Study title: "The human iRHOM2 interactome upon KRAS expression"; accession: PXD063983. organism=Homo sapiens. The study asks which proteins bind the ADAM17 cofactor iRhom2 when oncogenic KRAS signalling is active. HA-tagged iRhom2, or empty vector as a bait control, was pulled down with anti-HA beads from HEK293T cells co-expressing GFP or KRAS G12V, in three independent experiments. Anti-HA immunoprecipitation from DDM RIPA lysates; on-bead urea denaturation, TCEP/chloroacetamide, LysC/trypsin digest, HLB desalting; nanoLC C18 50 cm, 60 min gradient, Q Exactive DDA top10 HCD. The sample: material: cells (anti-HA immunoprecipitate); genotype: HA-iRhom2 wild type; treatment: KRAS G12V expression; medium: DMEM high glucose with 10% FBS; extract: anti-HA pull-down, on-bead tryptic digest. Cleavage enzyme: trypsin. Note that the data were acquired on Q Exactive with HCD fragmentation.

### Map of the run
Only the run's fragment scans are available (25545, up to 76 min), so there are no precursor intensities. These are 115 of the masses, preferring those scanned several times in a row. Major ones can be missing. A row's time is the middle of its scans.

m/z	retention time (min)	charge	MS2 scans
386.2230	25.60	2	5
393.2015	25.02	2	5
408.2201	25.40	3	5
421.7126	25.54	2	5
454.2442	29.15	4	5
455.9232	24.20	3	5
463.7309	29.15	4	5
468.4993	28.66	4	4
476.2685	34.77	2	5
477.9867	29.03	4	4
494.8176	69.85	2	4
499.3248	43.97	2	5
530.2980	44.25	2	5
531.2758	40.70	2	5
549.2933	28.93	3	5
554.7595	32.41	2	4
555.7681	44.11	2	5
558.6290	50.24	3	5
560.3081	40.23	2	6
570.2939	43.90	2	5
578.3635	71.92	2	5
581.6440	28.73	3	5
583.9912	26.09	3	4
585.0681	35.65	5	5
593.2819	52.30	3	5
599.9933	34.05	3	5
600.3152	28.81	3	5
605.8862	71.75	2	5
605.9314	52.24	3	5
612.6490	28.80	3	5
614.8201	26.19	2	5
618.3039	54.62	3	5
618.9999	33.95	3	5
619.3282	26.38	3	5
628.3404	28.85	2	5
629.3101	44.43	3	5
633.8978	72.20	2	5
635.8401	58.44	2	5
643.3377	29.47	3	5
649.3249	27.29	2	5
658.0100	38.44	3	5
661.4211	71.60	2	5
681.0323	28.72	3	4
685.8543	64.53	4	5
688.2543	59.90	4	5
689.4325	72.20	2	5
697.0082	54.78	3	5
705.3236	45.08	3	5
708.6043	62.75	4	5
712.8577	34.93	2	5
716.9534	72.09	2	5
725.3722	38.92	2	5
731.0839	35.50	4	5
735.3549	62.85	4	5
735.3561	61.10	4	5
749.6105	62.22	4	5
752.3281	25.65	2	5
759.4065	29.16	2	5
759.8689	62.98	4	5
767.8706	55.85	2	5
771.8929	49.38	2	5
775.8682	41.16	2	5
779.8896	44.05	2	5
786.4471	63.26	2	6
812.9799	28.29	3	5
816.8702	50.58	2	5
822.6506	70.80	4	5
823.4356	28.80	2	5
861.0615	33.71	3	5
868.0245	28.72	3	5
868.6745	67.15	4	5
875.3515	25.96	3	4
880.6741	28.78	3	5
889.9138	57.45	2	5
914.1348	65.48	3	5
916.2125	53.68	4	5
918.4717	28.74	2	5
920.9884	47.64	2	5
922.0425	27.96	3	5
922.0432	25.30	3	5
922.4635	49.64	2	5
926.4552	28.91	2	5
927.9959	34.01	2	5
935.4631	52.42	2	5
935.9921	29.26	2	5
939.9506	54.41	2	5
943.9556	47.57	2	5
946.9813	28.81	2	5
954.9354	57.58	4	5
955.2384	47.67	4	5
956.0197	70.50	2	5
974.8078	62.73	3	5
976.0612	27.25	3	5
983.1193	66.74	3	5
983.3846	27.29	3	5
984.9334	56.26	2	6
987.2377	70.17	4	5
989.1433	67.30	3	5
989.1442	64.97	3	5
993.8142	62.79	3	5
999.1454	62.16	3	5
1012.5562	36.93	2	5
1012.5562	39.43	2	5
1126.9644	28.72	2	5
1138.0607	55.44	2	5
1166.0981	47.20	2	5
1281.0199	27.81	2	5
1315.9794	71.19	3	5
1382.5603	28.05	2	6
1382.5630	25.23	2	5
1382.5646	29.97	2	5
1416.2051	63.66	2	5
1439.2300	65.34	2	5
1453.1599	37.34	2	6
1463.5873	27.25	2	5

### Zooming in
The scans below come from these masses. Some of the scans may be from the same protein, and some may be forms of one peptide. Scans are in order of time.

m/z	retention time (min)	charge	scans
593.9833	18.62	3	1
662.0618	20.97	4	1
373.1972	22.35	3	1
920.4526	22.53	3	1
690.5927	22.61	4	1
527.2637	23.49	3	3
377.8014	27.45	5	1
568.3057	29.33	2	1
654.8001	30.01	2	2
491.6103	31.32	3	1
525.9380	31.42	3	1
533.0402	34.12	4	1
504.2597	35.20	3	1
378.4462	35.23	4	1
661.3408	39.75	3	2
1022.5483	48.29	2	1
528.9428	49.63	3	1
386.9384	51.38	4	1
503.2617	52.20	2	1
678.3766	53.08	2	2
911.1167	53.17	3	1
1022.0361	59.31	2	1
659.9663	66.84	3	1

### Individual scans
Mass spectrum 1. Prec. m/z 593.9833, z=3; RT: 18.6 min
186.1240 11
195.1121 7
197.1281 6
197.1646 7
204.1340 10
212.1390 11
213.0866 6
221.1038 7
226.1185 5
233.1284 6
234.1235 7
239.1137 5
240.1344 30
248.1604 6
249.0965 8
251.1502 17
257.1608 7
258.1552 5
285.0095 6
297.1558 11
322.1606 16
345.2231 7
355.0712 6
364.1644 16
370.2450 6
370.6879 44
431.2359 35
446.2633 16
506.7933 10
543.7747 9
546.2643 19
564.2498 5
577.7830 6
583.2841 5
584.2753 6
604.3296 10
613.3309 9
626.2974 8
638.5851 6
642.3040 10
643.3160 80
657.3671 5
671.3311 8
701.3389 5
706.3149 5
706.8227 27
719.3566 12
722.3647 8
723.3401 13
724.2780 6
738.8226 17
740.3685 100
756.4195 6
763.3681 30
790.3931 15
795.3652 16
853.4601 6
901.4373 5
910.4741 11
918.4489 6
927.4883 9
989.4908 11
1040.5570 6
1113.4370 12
Top hit: (+57.02)-AKIQDKEGIPPDQQR [0.35] / AK(+57.02)IQDKEGIPPDQQR [0.35] / anything else [0.30]
The peaks do not settle the modification site.
Source protein: Ubiquitin-ribosomal protein eS31 fusion protein (RPS27A, P62979) (or a close relative), if the peptide is right
Labelled peaks, assuming the first: 195.1121 (PP internal), 213.0866 (PD internal), 240.1344 (b2-NH3), 257.1608 (b2), 322.1606 (y5(2+)), 370.2450 (b3), 370.6879 (y6(2+)), 431.2359 (y3), 546.2643 (y4), 613.3309 (b5), 643.3160 (y5), 722.3647 (y6-H2O), 723.3401 (y6-NH3), 740.3685 (y6), 853.4601 (y7), 910.4741 (y8), 927.4883 (b8)

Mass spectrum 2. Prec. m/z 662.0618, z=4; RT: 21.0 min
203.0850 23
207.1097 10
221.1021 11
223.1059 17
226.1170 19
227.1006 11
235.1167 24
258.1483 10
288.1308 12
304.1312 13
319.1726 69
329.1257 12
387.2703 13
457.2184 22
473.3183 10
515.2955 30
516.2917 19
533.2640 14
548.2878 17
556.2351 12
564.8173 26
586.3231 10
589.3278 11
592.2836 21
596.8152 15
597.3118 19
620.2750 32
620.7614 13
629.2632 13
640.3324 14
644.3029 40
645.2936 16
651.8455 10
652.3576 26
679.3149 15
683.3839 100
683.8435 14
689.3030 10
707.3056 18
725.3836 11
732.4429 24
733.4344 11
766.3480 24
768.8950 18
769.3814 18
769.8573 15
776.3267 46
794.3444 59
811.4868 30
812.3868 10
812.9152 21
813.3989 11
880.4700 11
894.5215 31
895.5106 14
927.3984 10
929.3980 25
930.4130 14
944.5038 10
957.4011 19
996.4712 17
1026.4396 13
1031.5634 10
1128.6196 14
Top hit: GRENYSSYSSFSSPHM(+15.99)KPAPVGSR picked at isotope +1 [0.95]
Source protein: DBIRD complex subunit ZNF326 (ZNF326, Q5BKZ1)
Labelled peaks: 235.1167 (PH internal), 258.1483 (y5(2+)), 319.1726 (y3), 457.2184 (b4), 515.2955 (y5), 516.2917 (y10-CH4SO(2+)), 548.2878 (y10(2+)), 564.8173 (y11-CH4SO(2+)), 586.3231 (y6), 592.2836 (a5), 596.8152 (y11(2+)), 597.3118 (y11(2+)+i), 620.2750 (b5), 640.3324 (y12(2+)), 651.8455 (y13-CH4SO(2+)), 679.3149 (a6), 683.3839 (y7), 683.8435 (y13(2+)), 689.3030 (b6-H2O), 707.3056 (b6), 766.3480 (a7), 776.3267 (b7-H2O), 794.3444 (b7), 811.4868 (y8), 957.4011 (b8), 1026.4396 (b9-H2O), 1128.6196 (y11-CH4SO)

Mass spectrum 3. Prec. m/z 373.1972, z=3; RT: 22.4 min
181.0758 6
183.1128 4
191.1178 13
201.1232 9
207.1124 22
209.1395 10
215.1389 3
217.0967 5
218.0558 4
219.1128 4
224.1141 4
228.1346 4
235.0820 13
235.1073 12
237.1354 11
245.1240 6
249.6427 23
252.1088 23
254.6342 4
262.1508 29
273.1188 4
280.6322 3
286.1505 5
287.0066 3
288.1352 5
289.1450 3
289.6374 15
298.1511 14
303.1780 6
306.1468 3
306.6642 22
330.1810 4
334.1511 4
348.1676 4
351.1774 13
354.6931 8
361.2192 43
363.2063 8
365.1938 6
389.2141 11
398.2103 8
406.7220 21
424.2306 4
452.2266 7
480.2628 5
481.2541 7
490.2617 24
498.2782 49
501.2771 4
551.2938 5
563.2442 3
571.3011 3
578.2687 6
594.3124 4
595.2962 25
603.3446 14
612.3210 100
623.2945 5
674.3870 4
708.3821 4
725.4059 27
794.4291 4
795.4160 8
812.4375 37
Top hit: SAFSINHVSR [0.99]
Source protein: SUN domain-containing protein 1 (SUN1, O94901)
Labelled peaks: 183.1128 (SI-H2O internal), 191.1178 (AF-CO internal), 201.1232 (SI internal), 207.1124 (FS-CO internal), 209.1395 (HV-CO internal), 217.0967 (FS-H2O internal), 219.1128 (AF internal), 224.1141 (NH-CO internal), 228.1346 (IN internal), 235.1073 (FS internal), 237.1354 (HV internal), 245.1240 (y2-NH3), 249.6427 (y4(2+)), 252.1088 (NH internal), 262.1508 (y2), 288.1352 (b3-H2O), 298.1511 (y5-NH3(2+)), 306.1468 (b3), 306.6642 (y5(2+)), 351.1774 (NHV internal), 354.6931 (y6-NH3(2+)), 361.2192 (y3), 363.2063 (y6(2+)), 365.1938 (INH internal), 398.2103 (y7-NH3(2+)), 406.7220 (y7(2+)), 452.2266 (SINH internal), 481.2541 (y4-NH3), 498.2782 (y4), 594.3124 (y5-H2O), 595.2962 (y5-NH3), 612.3210 (y5), 708.3821 (y6-NH3), 725.4059 (y6), 794.4291 (y7-H2O), 795.4160 (y7-NH3), 812.4375 (y7)

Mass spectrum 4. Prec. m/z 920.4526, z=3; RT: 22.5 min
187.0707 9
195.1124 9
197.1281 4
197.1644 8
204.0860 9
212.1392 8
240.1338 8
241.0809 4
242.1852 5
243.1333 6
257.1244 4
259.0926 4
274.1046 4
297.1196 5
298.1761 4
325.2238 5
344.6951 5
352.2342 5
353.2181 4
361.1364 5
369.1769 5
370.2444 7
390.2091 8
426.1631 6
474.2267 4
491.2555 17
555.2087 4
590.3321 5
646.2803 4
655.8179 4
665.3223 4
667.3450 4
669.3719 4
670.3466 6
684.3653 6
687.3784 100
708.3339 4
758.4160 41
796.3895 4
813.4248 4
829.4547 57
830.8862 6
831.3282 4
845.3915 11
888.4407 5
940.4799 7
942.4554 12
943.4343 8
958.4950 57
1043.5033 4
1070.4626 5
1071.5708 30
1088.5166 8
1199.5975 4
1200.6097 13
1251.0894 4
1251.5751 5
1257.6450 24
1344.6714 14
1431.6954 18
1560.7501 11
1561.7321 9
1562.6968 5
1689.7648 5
Top hit: KIQQGEEEEKESSGEIEAAPVTGTGR [0.99]
Source protein: HEAT repeat-containing protein 6 (HEATR6, Q6AI08)
Labelled peaks: 187.0707 (GE internal), 197.1281 (PV internal), 240.1338 (AAP internal), 241.0809 (EE-H2O internal), 242.1852 (b2), 243.1333 (EI internal), 257.1244 (QQ internal), 259.0926 (EE internal), 274.1046 (SGE internal), 298.1761 (PVT internal), 352.2342 (b3-H2O), 353.2181 (b3-NH3), 361.1364 (ESSG internal), 369.1769 (EAAP internal), 370.2444 (b3), 390.2091 (y4), 474.2267 (y5-NH3), 491.2555 (y5), 590.3321 (y6), 655.8179 (b11-H2O(2+)), 667.3450 (b6-NH3), 669.3719 (y7-H2O), 670.3466 (y7-NH3), 684.3653 (b6), 687.3784 (y7), 708.3339 (b12(2+)), 758.4160 (y8), 796.3895 (b7-NH3), 829.4547 (y9), 940.4799 (y10-H2O), 942.4554 (b8), 958.4950 (y10), 1071.5708 (y11), 1199.5975 (b10), 1200.6097 (y12), 1257.6450 (y13), 1344.6714 (y14), 1431.6954 (y15), 1560.7501 (y16)

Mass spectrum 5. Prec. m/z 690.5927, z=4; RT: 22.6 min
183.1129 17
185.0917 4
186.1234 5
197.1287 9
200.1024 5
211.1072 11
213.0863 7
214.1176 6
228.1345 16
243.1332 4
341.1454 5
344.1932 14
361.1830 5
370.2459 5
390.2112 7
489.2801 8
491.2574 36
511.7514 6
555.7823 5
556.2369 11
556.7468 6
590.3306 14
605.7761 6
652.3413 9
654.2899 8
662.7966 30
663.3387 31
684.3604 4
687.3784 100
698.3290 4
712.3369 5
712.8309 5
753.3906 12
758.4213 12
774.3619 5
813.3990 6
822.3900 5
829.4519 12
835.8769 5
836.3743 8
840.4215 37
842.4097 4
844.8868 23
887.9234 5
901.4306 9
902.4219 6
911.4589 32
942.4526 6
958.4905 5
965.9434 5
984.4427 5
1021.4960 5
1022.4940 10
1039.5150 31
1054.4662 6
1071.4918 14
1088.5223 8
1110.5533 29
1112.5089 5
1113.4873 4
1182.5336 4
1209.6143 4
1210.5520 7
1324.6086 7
The same neutral mass as scan 4, at another charge and at about the same time. The peaks in common include that scan's b8, y4, y5, y6, y7, y8, y9 and y10.
Top hit: KIQQGEEEEKESSGEIEAAPVTGTGR [0.99]
Source protein: HEAT repeat-containing protein 6 (HEATR6, Q6AI08)
Labelled peaks: 344.1932 (y7(2+)), 370.2459 (b3), 390.2112 (y4), 491.2574 (y5), 590.3306 (y6), 684.3604 (b6), 687.3784 (y7), 758.4213 (y8), 813.3990 (b7), 829.4519 (y9), 835.8769 (b15-H2O(2+)), 836.3743 (b15-NH3(2+)), 844.8868 (b15(2+)), 901.4306 (b16(2+)), 942.4526 (b8), 958.4905 (y10), 965.9434 (b17(2+)), 1054.4662 (b9-NH3), 1071.4918 (b9)

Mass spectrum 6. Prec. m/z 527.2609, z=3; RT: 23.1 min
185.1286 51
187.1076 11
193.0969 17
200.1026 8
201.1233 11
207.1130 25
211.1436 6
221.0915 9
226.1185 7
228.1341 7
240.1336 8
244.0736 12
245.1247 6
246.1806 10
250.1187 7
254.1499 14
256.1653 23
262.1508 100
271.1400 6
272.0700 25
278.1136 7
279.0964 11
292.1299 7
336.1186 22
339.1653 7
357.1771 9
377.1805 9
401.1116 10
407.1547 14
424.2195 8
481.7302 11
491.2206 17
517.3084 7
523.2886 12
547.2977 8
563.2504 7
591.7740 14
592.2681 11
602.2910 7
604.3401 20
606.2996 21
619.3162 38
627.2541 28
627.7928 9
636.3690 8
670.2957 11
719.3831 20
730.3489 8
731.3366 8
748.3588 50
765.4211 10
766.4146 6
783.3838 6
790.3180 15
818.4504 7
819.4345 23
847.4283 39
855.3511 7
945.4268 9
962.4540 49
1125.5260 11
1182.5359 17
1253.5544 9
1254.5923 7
Top hit: ALAAAGYDVEKNN(+0.98)SR [0.98]
Source protein: Histone H1.4 (H1-4, P10412) (or a close relative)
Labelled peaks: 185.1286 (b2), 193.0969 (GY-CO internal), 200.1026 (AAG internal), 221.0915 (GY internal), 245.1247 (y2-NH3), 256.1653 (b3), 262.1508 (y2), 271.1400 (AAAG internal), 279.0964 (YD internal), 292.1299 (AGY internal), 336.1186 (GYD internal), 377.1805 (y3), 407.1547 (AGYD internal), 424.2195 (y7(2+)), 481.7302 (y8(2+)), 491.2206 (y4), 591.7740 (y10(2+)), 602.2910 (y5-NH3), 619.3162 (y5), 730.3489 (y6-H2O), 731.3366 (y6-NH3), 748.3588 (y6), 847.4283 (y7), 945.4268 (y8-NH3), 962.4540 (y8), 1125.5260 (y9), 1182.5359 (y10)

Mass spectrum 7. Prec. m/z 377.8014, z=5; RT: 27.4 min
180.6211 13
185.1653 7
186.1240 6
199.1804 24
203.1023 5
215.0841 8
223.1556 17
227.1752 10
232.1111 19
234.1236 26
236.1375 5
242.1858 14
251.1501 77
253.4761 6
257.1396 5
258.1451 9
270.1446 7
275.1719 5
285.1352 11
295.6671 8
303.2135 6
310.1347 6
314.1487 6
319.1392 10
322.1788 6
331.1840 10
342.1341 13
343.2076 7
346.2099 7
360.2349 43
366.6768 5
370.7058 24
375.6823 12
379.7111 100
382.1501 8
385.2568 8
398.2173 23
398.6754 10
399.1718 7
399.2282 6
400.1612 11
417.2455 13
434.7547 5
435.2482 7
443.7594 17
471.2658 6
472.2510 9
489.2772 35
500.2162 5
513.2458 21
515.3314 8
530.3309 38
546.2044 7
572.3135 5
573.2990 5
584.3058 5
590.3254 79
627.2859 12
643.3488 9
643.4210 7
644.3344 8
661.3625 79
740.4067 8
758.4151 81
Top hit: LHFDNC(+57.02)VLKPATEGKR [0.99]
Source protein: ATPase family AAA domain-containing protein 3B (ATAD3B, Q5T9A4)
Labelled peaks: 180.6211 (y3(2+)), 186.1240 (GK internal), 223.1556 (a2), 236.1375 (y4-H2O(2+)), 242.1858 (LK internal), 251.1501 (b2), 253.4761 (y7(3+)), 257.1396 (HF-CO internal), 270.1446 (PAT internal), 285.1352 (HF internal), 295.6671 (y5(2+)), 303.2135 (y2), 314.1487 (b5(2+)), 322.1788 (y6-H2O(2+)), 331.1840 (y6(2+)), 343.2076 (y3-NH3), 360.2349 (y3), 370.7058 (y7-H2O(2+)), 379.7111 (y7(2+)), 398.2173 (b3), 400.1612 (HFD internal), 434.7547 (y8-H2O(2+)), 435.2482 (y8-NH3(2+)), 443.7594 (y8(2+)), 471.2658 (y4-H2O), 472.2510 (y4-NH3), 489.2772 (y4), 513.2458 (b4), 572.3135 (y5-H2O), 573.2990 (y5-NH3), 584.3058 (PATEGK internal), 590.3254 (y5), 627.2859 (b5), 643.3488 (y6-H2O), 644.3344 (y6-NH3), 661.3625 (y6), 740.4067 (y7-H2O), 758.4151 (y7)

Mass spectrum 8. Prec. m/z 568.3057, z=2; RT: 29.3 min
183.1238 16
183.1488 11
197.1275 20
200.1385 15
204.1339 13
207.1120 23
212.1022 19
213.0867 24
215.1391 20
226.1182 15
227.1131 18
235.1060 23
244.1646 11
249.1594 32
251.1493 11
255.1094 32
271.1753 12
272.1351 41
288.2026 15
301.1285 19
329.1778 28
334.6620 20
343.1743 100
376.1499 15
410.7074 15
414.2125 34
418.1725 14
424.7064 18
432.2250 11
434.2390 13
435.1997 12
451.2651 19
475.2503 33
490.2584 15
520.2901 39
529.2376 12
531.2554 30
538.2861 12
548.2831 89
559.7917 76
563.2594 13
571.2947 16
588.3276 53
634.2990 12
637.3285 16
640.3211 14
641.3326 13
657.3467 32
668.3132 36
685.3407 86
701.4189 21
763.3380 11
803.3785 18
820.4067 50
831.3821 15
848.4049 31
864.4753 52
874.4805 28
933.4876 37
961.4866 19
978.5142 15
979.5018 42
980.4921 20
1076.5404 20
Top hit: RDYLHYIR [0.99]
Source protein: Small ribosomal subunit protein uS17 (RPS11, P62280)
Labelled peaks: 251.1493 (LH internal), 255.1094 (b2-NH3), 271.1753 (y2-NH3), 272.1351 (b2), 288.2026 (y2), 301.1285 (HY internal), 334.6620 (b5-NH3(2+)), 343.1743 (b5(2+)), 414.2125 (YLH internal), 418.1725 (b3-NH3), 424.7064 (b6(2+)), 434.2390 (y3-NH3), 435.1997 (b3), 451.2651 (y3), 490.2584 (y7(2+)), 520.2901 (a4), 529.2376 (DYLH internal), 531.2554 (b4-NH3), 548.2831 (b4), 559.7917 (precursor-NH3(2+)), 571.2947 (y4-NH3), 588.3276 (y4), 657.3467 (a5), 668.3132 (b5-NH3), 685.3407 (b5), 701.4189 (y5), 820.4067 (a6), 831.3821 (b6-NH3), 848.4049 (b6), 864.4753 (y6), 961.4866 (b7), 979.5018 (y7)

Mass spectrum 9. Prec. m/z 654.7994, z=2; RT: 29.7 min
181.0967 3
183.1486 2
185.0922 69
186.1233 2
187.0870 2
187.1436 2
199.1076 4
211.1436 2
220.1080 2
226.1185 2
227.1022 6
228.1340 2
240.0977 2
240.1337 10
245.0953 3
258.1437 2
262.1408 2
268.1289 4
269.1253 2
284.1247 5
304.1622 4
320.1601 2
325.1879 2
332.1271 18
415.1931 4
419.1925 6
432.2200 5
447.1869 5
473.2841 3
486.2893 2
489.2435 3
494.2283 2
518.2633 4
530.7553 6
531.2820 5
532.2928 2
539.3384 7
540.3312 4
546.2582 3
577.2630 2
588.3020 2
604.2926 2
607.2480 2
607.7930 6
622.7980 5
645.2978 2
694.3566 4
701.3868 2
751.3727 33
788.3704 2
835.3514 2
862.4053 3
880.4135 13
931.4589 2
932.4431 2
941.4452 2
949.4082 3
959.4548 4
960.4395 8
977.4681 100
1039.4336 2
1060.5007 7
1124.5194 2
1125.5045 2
Top hit: (+26.02)-SAM(+15.99)PEGYVQER [0.85] / anything else [0.15]
Source protein: Green fluorescent protein (GFP, P42212, Aequorea victoria)
Labelled peaks: 185.0922 (b2), 199.1076 (PE-CO internal), 227.1022 (PE internal), 228.1340 (VQ internal), 245.0953 (M(+15.99)P internal), 268.1289 (b3-CH4SO), 284.1247 (PEG internal), 304.1622 (y2), 320.1601 (GYV internal), 332.1271 (b3), 415.1931 (y3-NH3), 432.2200 (y3), 447.1869 (PEGY internal), 489.2435 (y8(2+)), 494.2283 (b5-CH4SO), 531.2820 (y4), 546.2582 (PEGYV internal), 622.7980 (precursor-CH4SO(2+)), 694.3566 (y5), 751.3727 (y6), 862.4053 (y7-H2O), 880.4135 (y7), 959.4548 (y8-H2O), 960.4395 (y8-NH3), 977.4681 (y8), 1060.5007 (y9-CH4SO), 1124.5194 (y9)

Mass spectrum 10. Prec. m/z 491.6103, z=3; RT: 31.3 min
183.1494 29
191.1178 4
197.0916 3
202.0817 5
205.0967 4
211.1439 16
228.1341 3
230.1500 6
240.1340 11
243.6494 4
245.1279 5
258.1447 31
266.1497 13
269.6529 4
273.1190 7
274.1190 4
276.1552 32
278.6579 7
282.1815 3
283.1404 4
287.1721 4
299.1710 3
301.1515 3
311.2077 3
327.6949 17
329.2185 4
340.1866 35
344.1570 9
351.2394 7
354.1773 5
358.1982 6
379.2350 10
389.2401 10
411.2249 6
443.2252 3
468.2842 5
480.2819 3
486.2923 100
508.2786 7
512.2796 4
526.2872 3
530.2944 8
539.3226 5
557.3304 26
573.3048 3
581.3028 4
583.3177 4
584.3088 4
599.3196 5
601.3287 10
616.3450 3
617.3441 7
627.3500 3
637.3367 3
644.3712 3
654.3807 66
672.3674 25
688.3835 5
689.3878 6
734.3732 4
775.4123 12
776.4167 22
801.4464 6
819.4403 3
Top hit: APGTKGTAAAAAAAAAAK picked at isotope +3 [0.25] / anything else [0.75]
Source protein: Large ribosomal subunit protein eL14 (RPL14, P50914), if the peptide is right
Labelled peaks: 228.1341 (b5(2+)), 278.6579 (y7-NH3(2+)), 287.1721 (y7(2+)), 508.2786 (y13(2+)), 512.2796 (b6), 627.3500 (y8-NH3), 644.3712 (y8)

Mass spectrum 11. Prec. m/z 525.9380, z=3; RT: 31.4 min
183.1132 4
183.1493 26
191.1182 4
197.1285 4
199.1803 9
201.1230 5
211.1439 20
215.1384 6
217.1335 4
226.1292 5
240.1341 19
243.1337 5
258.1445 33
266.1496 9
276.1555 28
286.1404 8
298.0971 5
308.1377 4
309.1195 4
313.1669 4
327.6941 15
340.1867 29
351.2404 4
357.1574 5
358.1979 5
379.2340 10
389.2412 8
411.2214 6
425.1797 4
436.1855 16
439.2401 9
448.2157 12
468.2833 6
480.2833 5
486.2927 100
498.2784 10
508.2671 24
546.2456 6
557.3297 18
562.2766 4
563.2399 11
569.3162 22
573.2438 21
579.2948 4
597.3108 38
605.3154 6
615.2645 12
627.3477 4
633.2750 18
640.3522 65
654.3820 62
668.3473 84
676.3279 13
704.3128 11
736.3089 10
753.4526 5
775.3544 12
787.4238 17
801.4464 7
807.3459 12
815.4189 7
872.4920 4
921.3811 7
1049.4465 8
Top hit: C(+57.02)K(+58.01)VNSGAFPAPIEK [0.35] / anything else [0.65]
Labelled peaks: 258.1445 (y2-H2O), 266.1496 (PAP internal), 276.1555 (y2), 327.6941 (y6(2+)), 340.1867 (PIE internal), 379.2340 (PAPI internal), 389.2412 (y3), 411.2214 (APIE internal), 468.2833 (y4-H2O), 486.2927 (y4), 557.3297 (y5), 654.3820 (y6), 704.3128 (b6), 775.3544 (b7), 801.4464 (y7), 872.4920 (y8)

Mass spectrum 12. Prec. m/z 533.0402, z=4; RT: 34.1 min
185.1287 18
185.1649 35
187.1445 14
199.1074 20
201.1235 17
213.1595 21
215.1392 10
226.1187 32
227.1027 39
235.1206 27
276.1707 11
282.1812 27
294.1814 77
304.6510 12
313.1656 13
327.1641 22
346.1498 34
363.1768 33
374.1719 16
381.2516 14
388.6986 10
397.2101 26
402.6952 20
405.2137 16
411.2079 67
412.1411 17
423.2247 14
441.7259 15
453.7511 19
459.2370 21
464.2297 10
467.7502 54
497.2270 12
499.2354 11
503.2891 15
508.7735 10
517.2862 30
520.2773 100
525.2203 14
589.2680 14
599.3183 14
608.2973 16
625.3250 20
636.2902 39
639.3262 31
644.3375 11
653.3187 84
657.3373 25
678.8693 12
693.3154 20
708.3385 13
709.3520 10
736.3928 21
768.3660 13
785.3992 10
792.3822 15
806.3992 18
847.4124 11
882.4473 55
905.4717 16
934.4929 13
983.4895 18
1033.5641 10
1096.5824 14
Top hit: KLC(+57.02)NHPALVLTPQHPEFK [0.99]
Source protein: TATA-binding protein-associated factor 172 (BTAF1, O14981)
Labelled peaks: 185.1287 (AL internal), 185.1649 (LV-CO internal), 187.1445 (LT-CO internal), 199.1074 (TP internal), 213.1595 (LV internal), 215.1392 (LT internal), 226.1187 (PQ internal), 227.1027 (PE internal), 235.1206 (HP internal), 276.1707 (y2-H2O), 282.1812 (PAL internal), 294.1814 (y2), 327.1641 (b5(2+)), 363.1768 (PQH internal), 374.1719 (PEF internal), 381.2516 (PALV internal), 402.6952 (b7-NH3(2+)), 405.2137 (y3-H2O), 411.2079 (b7(2+)), 412.1411 (C(+57.02)NH internal), 423.2247 (y3), 441.7259 (y7(2+)), 459.2370 (b8-NH3(2+)), 467.7502 (b8(2+)), 499.2354 (b4-NH3), 508.7735 (b9-NH3(2+)), 517.2862 (b9(2+)), 520.2773 (y4), 525.2203 (LC(+57.02)NH internal), 625.3250 (a5), 636.2902 (b5-NH3), 639.3262 (y5-H2O), 653.3187 (b5), 657.3373 (y5), 768.3660 (y6-NH3), 785.3992 (y6), 882.4473 (y7), 934.4929 (b8), 983.4895 (y8), 1033.5641 (b9), 1096.5824 (y9)

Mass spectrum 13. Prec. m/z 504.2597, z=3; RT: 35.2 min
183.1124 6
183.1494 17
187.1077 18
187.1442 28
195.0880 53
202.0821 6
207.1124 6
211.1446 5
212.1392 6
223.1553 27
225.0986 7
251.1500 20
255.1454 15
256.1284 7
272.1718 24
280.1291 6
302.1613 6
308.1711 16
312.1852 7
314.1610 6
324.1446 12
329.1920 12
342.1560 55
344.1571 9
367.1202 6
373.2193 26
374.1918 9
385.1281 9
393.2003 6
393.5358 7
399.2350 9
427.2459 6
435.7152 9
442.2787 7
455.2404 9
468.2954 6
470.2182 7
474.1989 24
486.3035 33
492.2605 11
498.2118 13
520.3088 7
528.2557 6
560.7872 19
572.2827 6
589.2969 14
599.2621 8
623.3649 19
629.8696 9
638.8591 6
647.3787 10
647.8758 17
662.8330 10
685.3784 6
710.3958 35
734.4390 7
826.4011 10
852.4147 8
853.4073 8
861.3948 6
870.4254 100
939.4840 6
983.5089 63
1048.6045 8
Top hit: SVFGHIC(+57.02)SHLTPR [0.99]
Source protein: Myb-binding protein 1A (MYBBP1A, Q9BQG0)
Labelled peaks: 187.1077 (b2), 195.0880 (GH internal), 223.1553 (HI-CO internal), 225.0986 (SH internal), 251.1500 (HI internal), 255.1454 (y2-NH3), 272.1718 (y2), 308.1711 (GHI internal), 312.1852 (y5(2+)), 342.1560 (FGH internal), 367.1202 (C(+57.02)SH-H2O internal), 373.2193 (y3), 385.1281 (C(+57.02)SH internal), 393.2003 (y10(3+)), 393.5358 (y10(3+)+i), 435.7152 (y7(2+)), 455.2404 (FGHI internal), 468.2954 (y4-H2O), 486.3035 (y4), 492.2605 (y8(2+)), 498.2118 (HIC(+57.02)S internal), 528.2557 (b5), 560.7872 (y9(2+)), 589.2969 (y10(2+)), 623.3649 (y5), 662.8330 (y11(2+)), 710.3958 (y6), 852.4147 (y7-H2O), 870.4254 (y7), 983.5089 (y8)

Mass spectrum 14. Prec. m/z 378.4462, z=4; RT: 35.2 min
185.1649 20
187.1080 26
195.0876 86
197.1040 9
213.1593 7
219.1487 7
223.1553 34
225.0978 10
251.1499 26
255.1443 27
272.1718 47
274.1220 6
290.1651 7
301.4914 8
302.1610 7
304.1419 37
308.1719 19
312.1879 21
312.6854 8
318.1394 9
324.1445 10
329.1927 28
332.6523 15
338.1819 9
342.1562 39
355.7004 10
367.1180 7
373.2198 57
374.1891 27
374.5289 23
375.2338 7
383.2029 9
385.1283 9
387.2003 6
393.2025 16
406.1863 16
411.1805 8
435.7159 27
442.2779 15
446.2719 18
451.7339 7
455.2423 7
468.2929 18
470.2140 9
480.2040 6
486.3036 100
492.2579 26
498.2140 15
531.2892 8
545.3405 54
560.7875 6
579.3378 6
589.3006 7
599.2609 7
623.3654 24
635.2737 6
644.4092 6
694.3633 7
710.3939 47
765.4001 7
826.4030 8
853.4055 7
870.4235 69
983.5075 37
The same neutral mass as scan 13, in a different charge state and at about the same time. Recurring here: that scan's y6, y7, y7(2+), y8, y8(2+), y9(2+), y10(2+) and y10(3+).
Top hit: SVFGHIC(+57.02)SHLTPR [0.99]
Source protein: Myb-binding protein 1A (MYBBP1A, Q9BQG0)
Labelled peaks: 187.1080 (b2), 195.0876 (GH internal), 197.1040 (SH-CO internal), 223.1553 (HI-CO internal), 225.0978 (SH internal), 251.1499 (HI internal), 255.1443 (y2-NH3), 272.1718 (y2), 274.1220 (IC(+57.02) internal), 308.1719 (GHI internal), 312.1879 (y5(2+)), 338.1819 (SHL internal), 342.1562 (FGH internal), 355.7004 (y6(2+)), 367.1180 (C(+57.02)SH-H2O internal), 373.2198 (y3), 385.1283 (C(+57.02)SH internal), 393.2025 (y10(3+)), 411.1805 (HIC(+57.02) internal), 435.7159 (y7(2+)), 455.2423 (FGHI internal), 468.2929 (y4-H2O), 486.3036 (y4), 492.2579 (y8(2+)), 498.2140 (HIC(+57.02)S internal), 560.7875 (y9(2+)), 589.3006 (y10(2+)), 623.3654 (y5), 710.3939 (y6), 853.4055 (y7-NH3), 870.4235 (y7), 983.5075 (y8)
Likely interfering peptide: LVVALSR [z=2] - 213.1593 (b2), 375.2338 (y3), 446.2719 (y4), 545.3405 (y5), 644.4092 (y6)

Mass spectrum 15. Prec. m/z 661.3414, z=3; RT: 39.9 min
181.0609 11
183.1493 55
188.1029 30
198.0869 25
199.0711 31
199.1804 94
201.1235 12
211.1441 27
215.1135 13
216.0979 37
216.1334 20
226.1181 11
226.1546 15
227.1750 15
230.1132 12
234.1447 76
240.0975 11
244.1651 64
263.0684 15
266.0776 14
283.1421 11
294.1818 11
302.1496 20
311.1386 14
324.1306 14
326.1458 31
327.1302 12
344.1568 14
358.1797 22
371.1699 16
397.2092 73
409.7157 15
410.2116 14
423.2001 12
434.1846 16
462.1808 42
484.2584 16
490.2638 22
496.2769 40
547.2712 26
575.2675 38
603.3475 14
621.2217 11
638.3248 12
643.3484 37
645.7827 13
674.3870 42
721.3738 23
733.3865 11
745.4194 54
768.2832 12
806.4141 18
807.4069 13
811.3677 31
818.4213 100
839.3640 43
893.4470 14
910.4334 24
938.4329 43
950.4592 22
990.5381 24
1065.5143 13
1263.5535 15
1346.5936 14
Top hit: LIGNESKGEHVPGFC(+57.02)LPK [0.90]
Source protein: Stalled ribosome sensor GCN1 (GCN1, Q92616)
Labelled peaks: 199.1804 (a2), 226.1546 (y2-H2O), 227.1750 (b2), 244.1651 (y2), 302.1496 (PGF internal), 324.1306 (GEH internal), 409.7157 (y7(2+)), 423.2001 (GEHV internal), 462.1808 (PGFC(+57.02) internal), 575.2675 (PGFC(+57.02)L internal), 721.3738 (y6), 733.3865 (b14(2+)), 818.4213 (y7), 1065.5143 (b10)

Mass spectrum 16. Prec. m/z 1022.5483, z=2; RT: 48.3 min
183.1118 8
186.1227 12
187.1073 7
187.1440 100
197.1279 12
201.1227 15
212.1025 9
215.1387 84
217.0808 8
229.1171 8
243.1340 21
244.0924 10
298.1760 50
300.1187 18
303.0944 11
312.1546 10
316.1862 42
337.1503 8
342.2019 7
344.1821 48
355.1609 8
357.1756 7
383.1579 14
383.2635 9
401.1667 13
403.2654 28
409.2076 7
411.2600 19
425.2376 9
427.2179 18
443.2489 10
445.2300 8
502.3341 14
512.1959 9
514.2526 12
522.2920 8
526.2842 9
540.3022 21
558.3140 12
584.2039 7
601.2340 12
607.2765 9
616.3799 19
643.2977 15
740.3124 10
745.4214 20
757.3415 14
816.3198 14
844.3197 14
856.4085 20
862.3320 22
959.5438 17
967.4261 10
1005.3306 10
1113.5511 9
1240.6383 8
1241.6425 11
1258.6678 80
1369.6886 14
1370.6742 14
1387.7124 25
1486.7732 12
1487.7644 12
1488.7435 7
Top hit: TITLEVEPSDTIENVK(+57.02)AK [0.40] / TITLEVEPSDTIENVKAK(+57.02) [0.30] / anything else [0.30]
The peaks do not settle the modification site.
Source protein: Ubiquitin-ribosomal protein eS31 fusion protein (RPS27A, P62979) (or a close relative), if the peptide is right
Labelled peaks, assuming the first: 187.1440 (a2), 197.1279 (b2-H2O), 201.1227 (y2-NH3), 215.1387 (b2), 217.0808 (DT internal), 229.1171 (EV internal), 243.1340 (LE internal), 244.0924 (EN internal), 298.1760 (b3-H2O), 300.1187 (PSD internal), 316.1862 (b3), 342.2019 (LEV internal), 344.1821 (TLE internal), 357.1756 (IEN internal), 401.1667 (PSDT internal), 403.2654 (y3), 411.2600 (b4-H2O), 443.2489 (TLEV internal), 502.3341 (y4), 514.2526 (PSDTI internal), 540.3022 (b5-H2O), 558.3140 (b5), 616.3799 (y5), 745.4214 (y6), 959.5438 (y8), 1240.6383 (y11-H2O), 1241.6425 (y11-NH3), 1258.6678 (y11), 1369.6886 (y12-H2O), 1370.6742 (y12-NH3), 1387.7124 (y12), 1486.7732 (y13), 1487.7644 (y13+i)

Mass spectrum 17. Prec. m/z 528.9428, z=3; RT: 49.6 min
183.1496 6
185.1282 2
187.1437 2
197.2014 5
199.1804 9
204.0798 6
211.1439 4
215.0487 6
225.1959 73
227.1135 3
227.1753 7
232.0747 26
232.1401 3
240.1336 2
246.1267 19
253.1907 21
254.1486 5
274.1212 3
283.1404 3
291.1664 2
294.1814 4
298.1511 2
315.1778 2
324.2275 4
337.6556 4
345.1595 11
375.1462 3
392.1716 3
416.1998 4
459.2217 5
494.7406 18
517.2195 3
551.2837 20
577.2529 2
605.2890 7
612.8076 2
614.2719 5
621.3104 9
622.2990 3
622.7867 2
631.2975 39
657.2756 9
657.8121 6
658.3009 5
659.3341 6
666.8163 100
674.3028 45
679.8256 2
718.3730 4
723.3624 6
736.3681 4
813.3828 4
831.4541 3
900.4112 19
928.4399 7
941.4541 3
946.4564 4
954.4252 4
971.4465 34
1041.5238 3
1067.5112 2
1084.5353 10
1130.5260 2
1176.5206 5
Top hit: (+26.02)-LLAC(+57.02)IASRPGQC(+57.02)GR [0.80] / anything else [0.20]
Source protein: Small ribosomal subunit protein eS8 (RPS8, P62241), if the peptide is right
Labelled peaks: 185.1282 (LA internal), 204.0798 (AC(+57.02)-CO internal), 225.1959 (a2), 232.0747 (AC(+57.02) internal), 232.1401 (y2), 246.1267 (C(+57.02)I-CO internal), 253.1907 (b2), 274.1212 (C(+57.02)I internal), 283.1404 (PGQ internal), 315.1778 (ASR internal), 324.2275 (b3), 337.6556 (y6(2+)), 345.1595 (LAC(+57.02) internal), 375.1462 (y3-NH3), 392.1716 (y3), 459.2217 (y8(2+)), 494.7406 (y9(2+)), 551.2837 (y10(2+)), 577.2529 (y5), 622.7867 (y11-NH3(2+)), 631.2975 (y11(2+)), 657.2756 (y6-NH3), 657.8121 (y12-H2O(2+)), 658.3009 (y12-NH3(2+)), 666.8163 (y12(2+)), 674.3028 (y6), 723.3624 (y13(2+)), 813.3828 (y7-NH3), 900.4112 (y8-NH3), 971.4465 (y9-NH3), 1084.5353 (y10-NH3)

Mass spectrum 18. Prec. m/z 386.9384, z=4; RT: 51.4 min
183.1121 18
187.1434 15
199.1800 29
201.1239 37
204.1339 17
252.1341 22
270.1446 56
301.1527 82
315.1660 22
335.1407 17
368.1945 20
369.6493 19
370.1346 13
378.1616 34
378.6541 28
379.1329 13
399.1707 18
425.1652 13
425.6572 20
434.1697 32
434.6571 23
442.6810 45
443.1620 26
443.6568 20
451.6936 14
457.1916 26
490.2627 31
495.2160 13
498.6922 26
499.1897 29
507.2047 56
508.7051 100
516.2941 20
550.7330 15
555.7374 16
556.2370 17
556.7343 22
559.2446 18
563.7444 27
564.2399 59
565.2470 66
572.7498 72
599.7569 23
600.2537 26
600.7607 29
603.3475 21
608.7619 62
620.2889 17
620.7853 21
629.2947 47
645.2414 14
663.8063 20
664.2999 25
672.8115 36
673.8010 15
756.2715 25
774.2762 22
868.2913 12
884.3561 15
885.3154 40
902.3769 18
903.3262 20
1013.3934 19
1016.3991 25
Top hit: ISSLLEEQFQQGK with a calcium ion in place of two protons (+37.947 Da); the site is not settled [0.90]
Source protein: Small ribosomal subunit protein eS8 (RPS8, P62241)
Labelled peaks: 183.1121 (b2-H2O), 201.1239 (b2), 204.1339 (y2), 270.1446 (b3-H2O), 315.1660 (y3-NH3), 368.1945 (y6(2+)), 442.6810 (y7-H2O(2+)), 451.6936 (y7(2+)), 507.2047 (y8-H2O(2+)), 563.7444 (y9-H2O(2+)), 564.2399 (y9-NH3(2+)), 572.7498 (y9(2+)), 620.2889 (y10-H2O(2+)), 620.7853 (y10-NH3(2+)), 629.2947 (y10(2+)), 663.8063 (y11-H2O(2+)), 664.2999 (y11-NH3(2+)), 672.8115 (y11(2+)), 884.3561 (y7-H2O), 902.3769 (y7), 1013.3934 (y8-H2O)

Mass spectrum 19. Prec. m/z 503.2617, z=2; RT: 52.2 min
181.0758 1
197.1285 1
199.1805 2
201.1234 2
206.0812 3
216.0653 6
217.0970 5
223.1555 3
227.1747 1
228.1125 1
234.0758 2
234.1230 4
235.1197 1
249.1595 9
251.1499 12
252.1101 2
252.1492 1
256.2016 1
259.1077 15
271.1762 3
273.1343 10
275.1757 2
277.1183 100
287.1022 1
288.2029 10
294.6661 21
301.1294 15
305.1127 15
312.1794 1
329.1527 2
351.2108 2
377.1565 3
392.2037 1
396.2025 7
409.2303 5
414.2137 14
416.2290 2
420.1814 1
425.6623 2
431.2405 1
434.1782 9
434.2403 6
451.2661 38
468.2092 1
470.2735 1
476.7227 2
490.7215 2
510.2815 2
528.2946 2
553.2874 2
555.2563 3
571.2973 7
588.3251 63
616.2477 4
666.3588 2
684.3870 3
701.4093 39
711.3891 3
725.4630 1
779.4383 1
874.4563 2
Relative to scan 8, this peptide measures about 130.09 Da lighter. Recurring here: scan 8's y2, y3, y4 and y5. Shifted by that mass: scan 8's b3 to 305.1127 (b2 here), b5 to 555.2563 (b4 here).
Top hit: (+26.02)-DYLHYIR [0.80] / anything else [0.20]
Source protein: Small ribosomal subunit protein uS17 (RPS11, P62280), if the peptide is right
Labelled peaks: 223.1555 (LH-CO internal), 251.1499 (LH internal), 271.1762 (y2-NH3), 273.1343 (HY-CO internal), 277.1183 (a2), 287.1022 (b2-H2O), 288.2029 (y2), 294.6661 (y4(2+)), 301.1294 (HY internal), 305.1127 (b2), 351.2108 (y5(2+)), 414.2137 (YLH internal), 434.2403 (y3-NH3), 451.2661 (y3), 555.2563 (b4), 571.2973 (y4-NH3), 588.3251 (y4), 684.3870 (y5-NH3), 701.4093 (y5)

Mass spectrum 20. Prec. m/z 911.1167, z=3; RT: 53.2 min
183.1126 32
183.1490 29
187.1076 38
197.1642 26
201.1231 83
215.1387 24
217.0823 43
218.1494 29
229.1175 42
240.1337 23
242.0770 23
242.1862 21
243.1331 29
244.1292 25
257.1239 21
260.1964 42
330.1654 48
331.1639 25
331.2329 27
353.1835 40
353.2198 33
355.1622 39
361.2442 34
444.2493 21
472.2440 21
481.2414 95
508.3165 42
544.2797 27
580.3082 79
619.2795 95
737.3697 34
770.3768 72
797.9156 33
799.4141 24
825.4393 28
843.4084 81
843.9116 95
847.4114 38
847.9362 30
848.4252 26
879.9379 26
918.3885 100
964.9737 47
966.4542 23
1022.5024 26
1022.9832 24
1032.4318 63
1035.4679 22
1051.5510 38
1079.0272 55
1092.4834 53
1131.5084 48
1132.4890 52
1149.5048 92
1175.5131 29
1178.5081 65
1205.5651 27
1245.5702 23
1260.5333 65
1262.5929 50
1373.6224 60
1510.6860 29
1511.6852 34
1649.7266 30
Top hit: KIEISTIASNYHLEVNPSDAGNSDR picked at isotope +1 [0.50] / KIEISTIASN(+0.98)YHLEVNPSDAGNSDR [0.35] / anything else [0.15]
The extra dalton could be deamidation or an isotope peak.
Source protein: Replication factor C subunit 3 (RFC3, P40938), if the peptide is right
Labelled peaks, assuming the first: 242.1862 (b2), 353.2198 (b3-H2O), 619.2795 (y6), 918.3885 (y9), 1032.4318 (y10), 1131.5084 (y11), 1260.5333 (y12), 1373.6224 (y13), 1510.6860 (y14), 1511.6852 (y14+i)

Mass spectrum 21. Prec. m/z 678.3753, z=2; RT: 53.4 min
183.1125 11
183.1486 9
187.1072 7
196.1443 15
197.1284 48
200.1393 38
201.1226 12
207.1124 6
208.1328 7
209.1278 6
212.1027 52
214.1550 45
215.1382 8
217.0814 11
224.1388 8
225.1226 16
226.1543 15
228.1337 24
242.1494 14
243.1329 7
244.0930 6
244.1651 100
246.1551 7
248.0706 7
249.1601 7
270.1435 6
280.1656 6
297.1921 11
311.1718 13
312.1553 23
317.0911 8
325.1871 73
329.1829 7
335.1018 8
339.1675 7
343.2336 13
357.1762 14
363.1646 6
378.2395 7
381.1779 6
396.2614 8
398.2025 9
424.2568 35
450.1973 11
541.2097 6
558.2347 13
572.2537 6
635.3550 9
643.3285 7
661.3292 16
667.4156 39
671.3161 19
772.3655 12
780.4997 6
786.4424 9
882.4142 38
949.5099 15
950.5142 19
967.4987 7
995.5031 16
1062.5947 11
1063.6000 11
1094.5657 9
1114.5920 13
Top hit: QLSSC(+57.02)LPNIVPK [0.99]
Source protein: Stalled ribosome sensor GCN1 (GCN1, Q92616)
Labelled peaks: 214.1550 (a2), 224.1388 (b2-H2O), 225.1226 (b2-NH3), 226.1543 (y2-H2O), 242.1494 (b2), 244.1651 (y2), 311.1718 (b3-H2O), 312.1553 (b3-NH3), 317.0911 (SSC(+57.02)-H2O internal), 325.1871 (LPN internal), 329.1829 (b3), 335.1018 (SSC(+57.02) internal), 343.2336 (y3), 398.2025 (b4-H2O), 424.2568 (PNIV internal), 558.2347 (b5-H2O), 667.4156 (y6), 671.3161 (b6-H2O), 780.4997 (y7), 882.4142 (b8-H2O), 995.5031 (b9-H2O), 1094.5657 (b10-H2O), 1114.5920 (y10)

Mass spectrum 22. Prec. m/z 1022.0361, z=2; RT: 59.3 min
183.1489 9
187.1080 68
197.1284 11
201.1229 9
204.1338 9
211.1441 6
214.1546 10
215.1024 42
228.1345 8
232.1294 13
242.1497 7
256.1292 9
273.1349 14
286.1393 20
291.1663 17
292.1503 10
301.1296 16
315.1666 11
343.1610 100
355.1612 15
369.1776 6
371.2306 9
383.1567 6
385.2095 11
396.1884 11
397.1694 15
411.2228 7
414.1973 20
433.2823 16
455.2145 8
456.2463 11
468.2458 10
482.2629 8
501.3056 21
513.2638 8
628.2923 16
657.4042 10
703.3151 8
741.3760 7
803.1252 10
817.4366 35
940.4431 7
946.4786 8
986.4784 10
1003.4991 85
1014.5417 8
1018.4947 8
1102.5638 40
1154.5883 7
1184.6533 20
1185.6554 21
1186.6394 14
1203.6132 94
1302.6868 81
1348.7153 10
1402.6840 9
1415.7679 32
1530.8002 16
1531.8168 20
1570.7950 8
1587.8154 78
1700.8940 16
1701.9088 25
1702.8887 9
Top hit: unassigned

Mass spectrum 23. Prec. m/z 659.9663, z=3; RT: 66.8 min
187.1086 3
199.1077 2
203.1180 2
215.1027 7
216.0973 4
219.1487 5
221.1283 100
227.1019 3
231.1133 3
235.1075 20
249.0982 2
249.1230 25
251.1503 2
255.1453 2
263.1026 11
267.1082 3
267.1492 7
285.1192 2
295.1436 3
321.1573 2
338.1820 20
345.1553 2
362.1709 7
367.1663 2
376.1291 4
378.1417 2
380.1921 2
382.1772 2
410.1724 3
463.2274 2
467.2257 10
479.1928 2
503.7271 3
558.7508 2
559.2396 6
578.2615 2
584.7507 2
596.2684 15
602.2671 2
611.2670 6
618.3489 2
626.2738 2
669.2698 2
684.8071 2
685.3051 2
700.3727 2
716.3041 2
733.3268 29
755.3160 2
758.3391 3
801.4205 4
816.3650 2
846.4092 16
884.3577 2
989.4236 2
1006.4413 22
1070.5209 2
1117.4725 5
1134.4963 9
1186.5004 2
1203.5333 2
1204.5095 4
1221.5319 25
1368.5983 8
Top hit: TFVDFFSQC(+57.02)LHEEYR [0.99]
Source protein: Very-long-chain 3-oxoacyl-CoA reductase (HSD17B12, Q53GQ0)
Labelled peaks: 187.1086 (VD-CO internal), 215.1027 (VD internal), 216.0973 (SQ internal), 221.1283 (a2), 231.1133 (b2-H2O), 235.1075 (FS internal), 249.0982 (HE-H2O internal), 249.1230 (b2), 251.1503 (LH internal), 263.1026 (DF internal), 267.1082 (HE internal), 267.1492 (FF-CO internal), 295.1436 (FF internal), 321.1573 (y2-NH3), 338.1820 (y2), 362.1709 (FVD internal), 367.1663 (y5(2+)), 376.1291 (SQC(+57.02) internal), 380.1921 (LHE internal), 382.1772 (FFS internal), 410.1724 (DFF internal), 467.2257 (y3), 503.7271 (y7(2+)), 558.7508 (y8-H2O(2+)), 559.2396 (y8-NH3(2+)), 578.2615 (y4-H2O), 596.2684 (y4), 602.2671 (y9-H2O(2+)), 611.2670 (y9(2+)), 684.8071 (y10(2+)), 685.3051 (y10(2+)+i), 716.3041 (y5-NH3), 733.3268 (y5), 758.3391 (y11(2+)), 846.4092 (y6), 989.4236 (y7-NH3), 1006.4413 (y7), 1117.4725 (y8-NH3), 1134.4963 (y8), 1203.5333 (y9-H2O), 1204.5095 (y9-NH3), 1221.5319 (y9), 1368.5983 (y10)

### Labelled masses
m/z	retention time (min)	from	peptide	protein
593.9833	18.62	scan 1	(+57.02)-AKIQDKEGIPPDQQR (only a guess)	RPS27A (or a close relative), if the peptide is right
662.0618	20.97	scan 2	GRENYSSYSSFSSPHM(+15.99)KPAPVGSR picked at isotope +1	ZNF326
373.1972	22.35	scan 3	SAFSINHVSR	SUN1
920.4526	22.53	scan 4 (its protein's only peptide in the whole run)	KIQQGEEEEKESSGEIEAAPVTGTGR	HEATR6 (rests on one peptide)
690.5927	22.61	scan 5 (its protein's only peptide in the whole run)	KIQQGEEEEKESSGEIEAAPVTGTGR	HEATR6 (rests on one peptide)
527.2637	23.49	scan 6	ALAAAGYDVEKNN(+0.98)SR	H1-4 (or a close relative)
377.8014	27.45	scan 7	LHFDNC(+57.02)VLKPATEGKR	ATAD3B
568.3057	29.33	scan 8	RDYLHYIR	RPS11
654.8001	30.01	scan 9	(+26.02)-SAM(+15.99)PEGYVQER	GFP
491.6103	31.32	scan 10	APGTKGTAAAAAAAAAAK picked at isotope +3 (only a guess)	RPL14, if the peptide is right
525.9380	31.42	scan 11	C(+57.02)K(+58.01)VNSGAFPAPIEK (only a guess)	-
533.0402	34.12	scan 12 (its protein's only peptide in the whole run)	KLC(+57.02)NHPALVLTPQHPEFK	BTAF1 (rests on one peptide)
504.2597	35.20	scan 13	SVFGHIC(+57.02)SHLTPR	MYBBP1A
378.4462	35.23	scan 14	SVFGHIC(+57.02)SHLTPR	MYBBP1A
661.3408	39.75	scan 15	LIGNESKGEHVPGFC(+57.02)LPK	GCN1
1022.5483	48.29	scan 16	TITLEVEPSDTIENVK(+57.02)AK (only a guess)	RPS27A (or a close relative), if the peptide is right
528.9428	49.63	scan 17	(+26.02)-LLAC(+57.02)IASRPGQC(+57.02)GR (uncertain)	RPS8, if the peptide is right
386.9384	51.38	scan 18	ISSLLEEQFQQGK and a calcium ion in place of two protons (+37.947 Da), position not fixed by the fragments	RPS8
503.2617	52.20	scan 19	(+26.02)-DYLHYIR (uncertain)	RPS11, if the peptide is right
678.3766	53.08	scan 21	QLSSC(+57.02)LPNIVPK	GCN1
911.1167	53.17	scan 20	KIEISTIASNYHLEVNPSDAGNSDR picked at isotope +1 (only a guess)	RFC3, if the peptide is right
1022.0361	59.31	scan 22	unassigned	-
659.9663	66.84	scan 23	TFVDFFSQC(+57.02)LHEEYR	HSD17B12

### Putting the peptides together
- Scans 15 and 21: 2 peptides of Stalled ribosome sensor GCN1 (GCN1, Q92616). These scans cover residues 1531-1542 and 2241-2258 of its 2671 residues.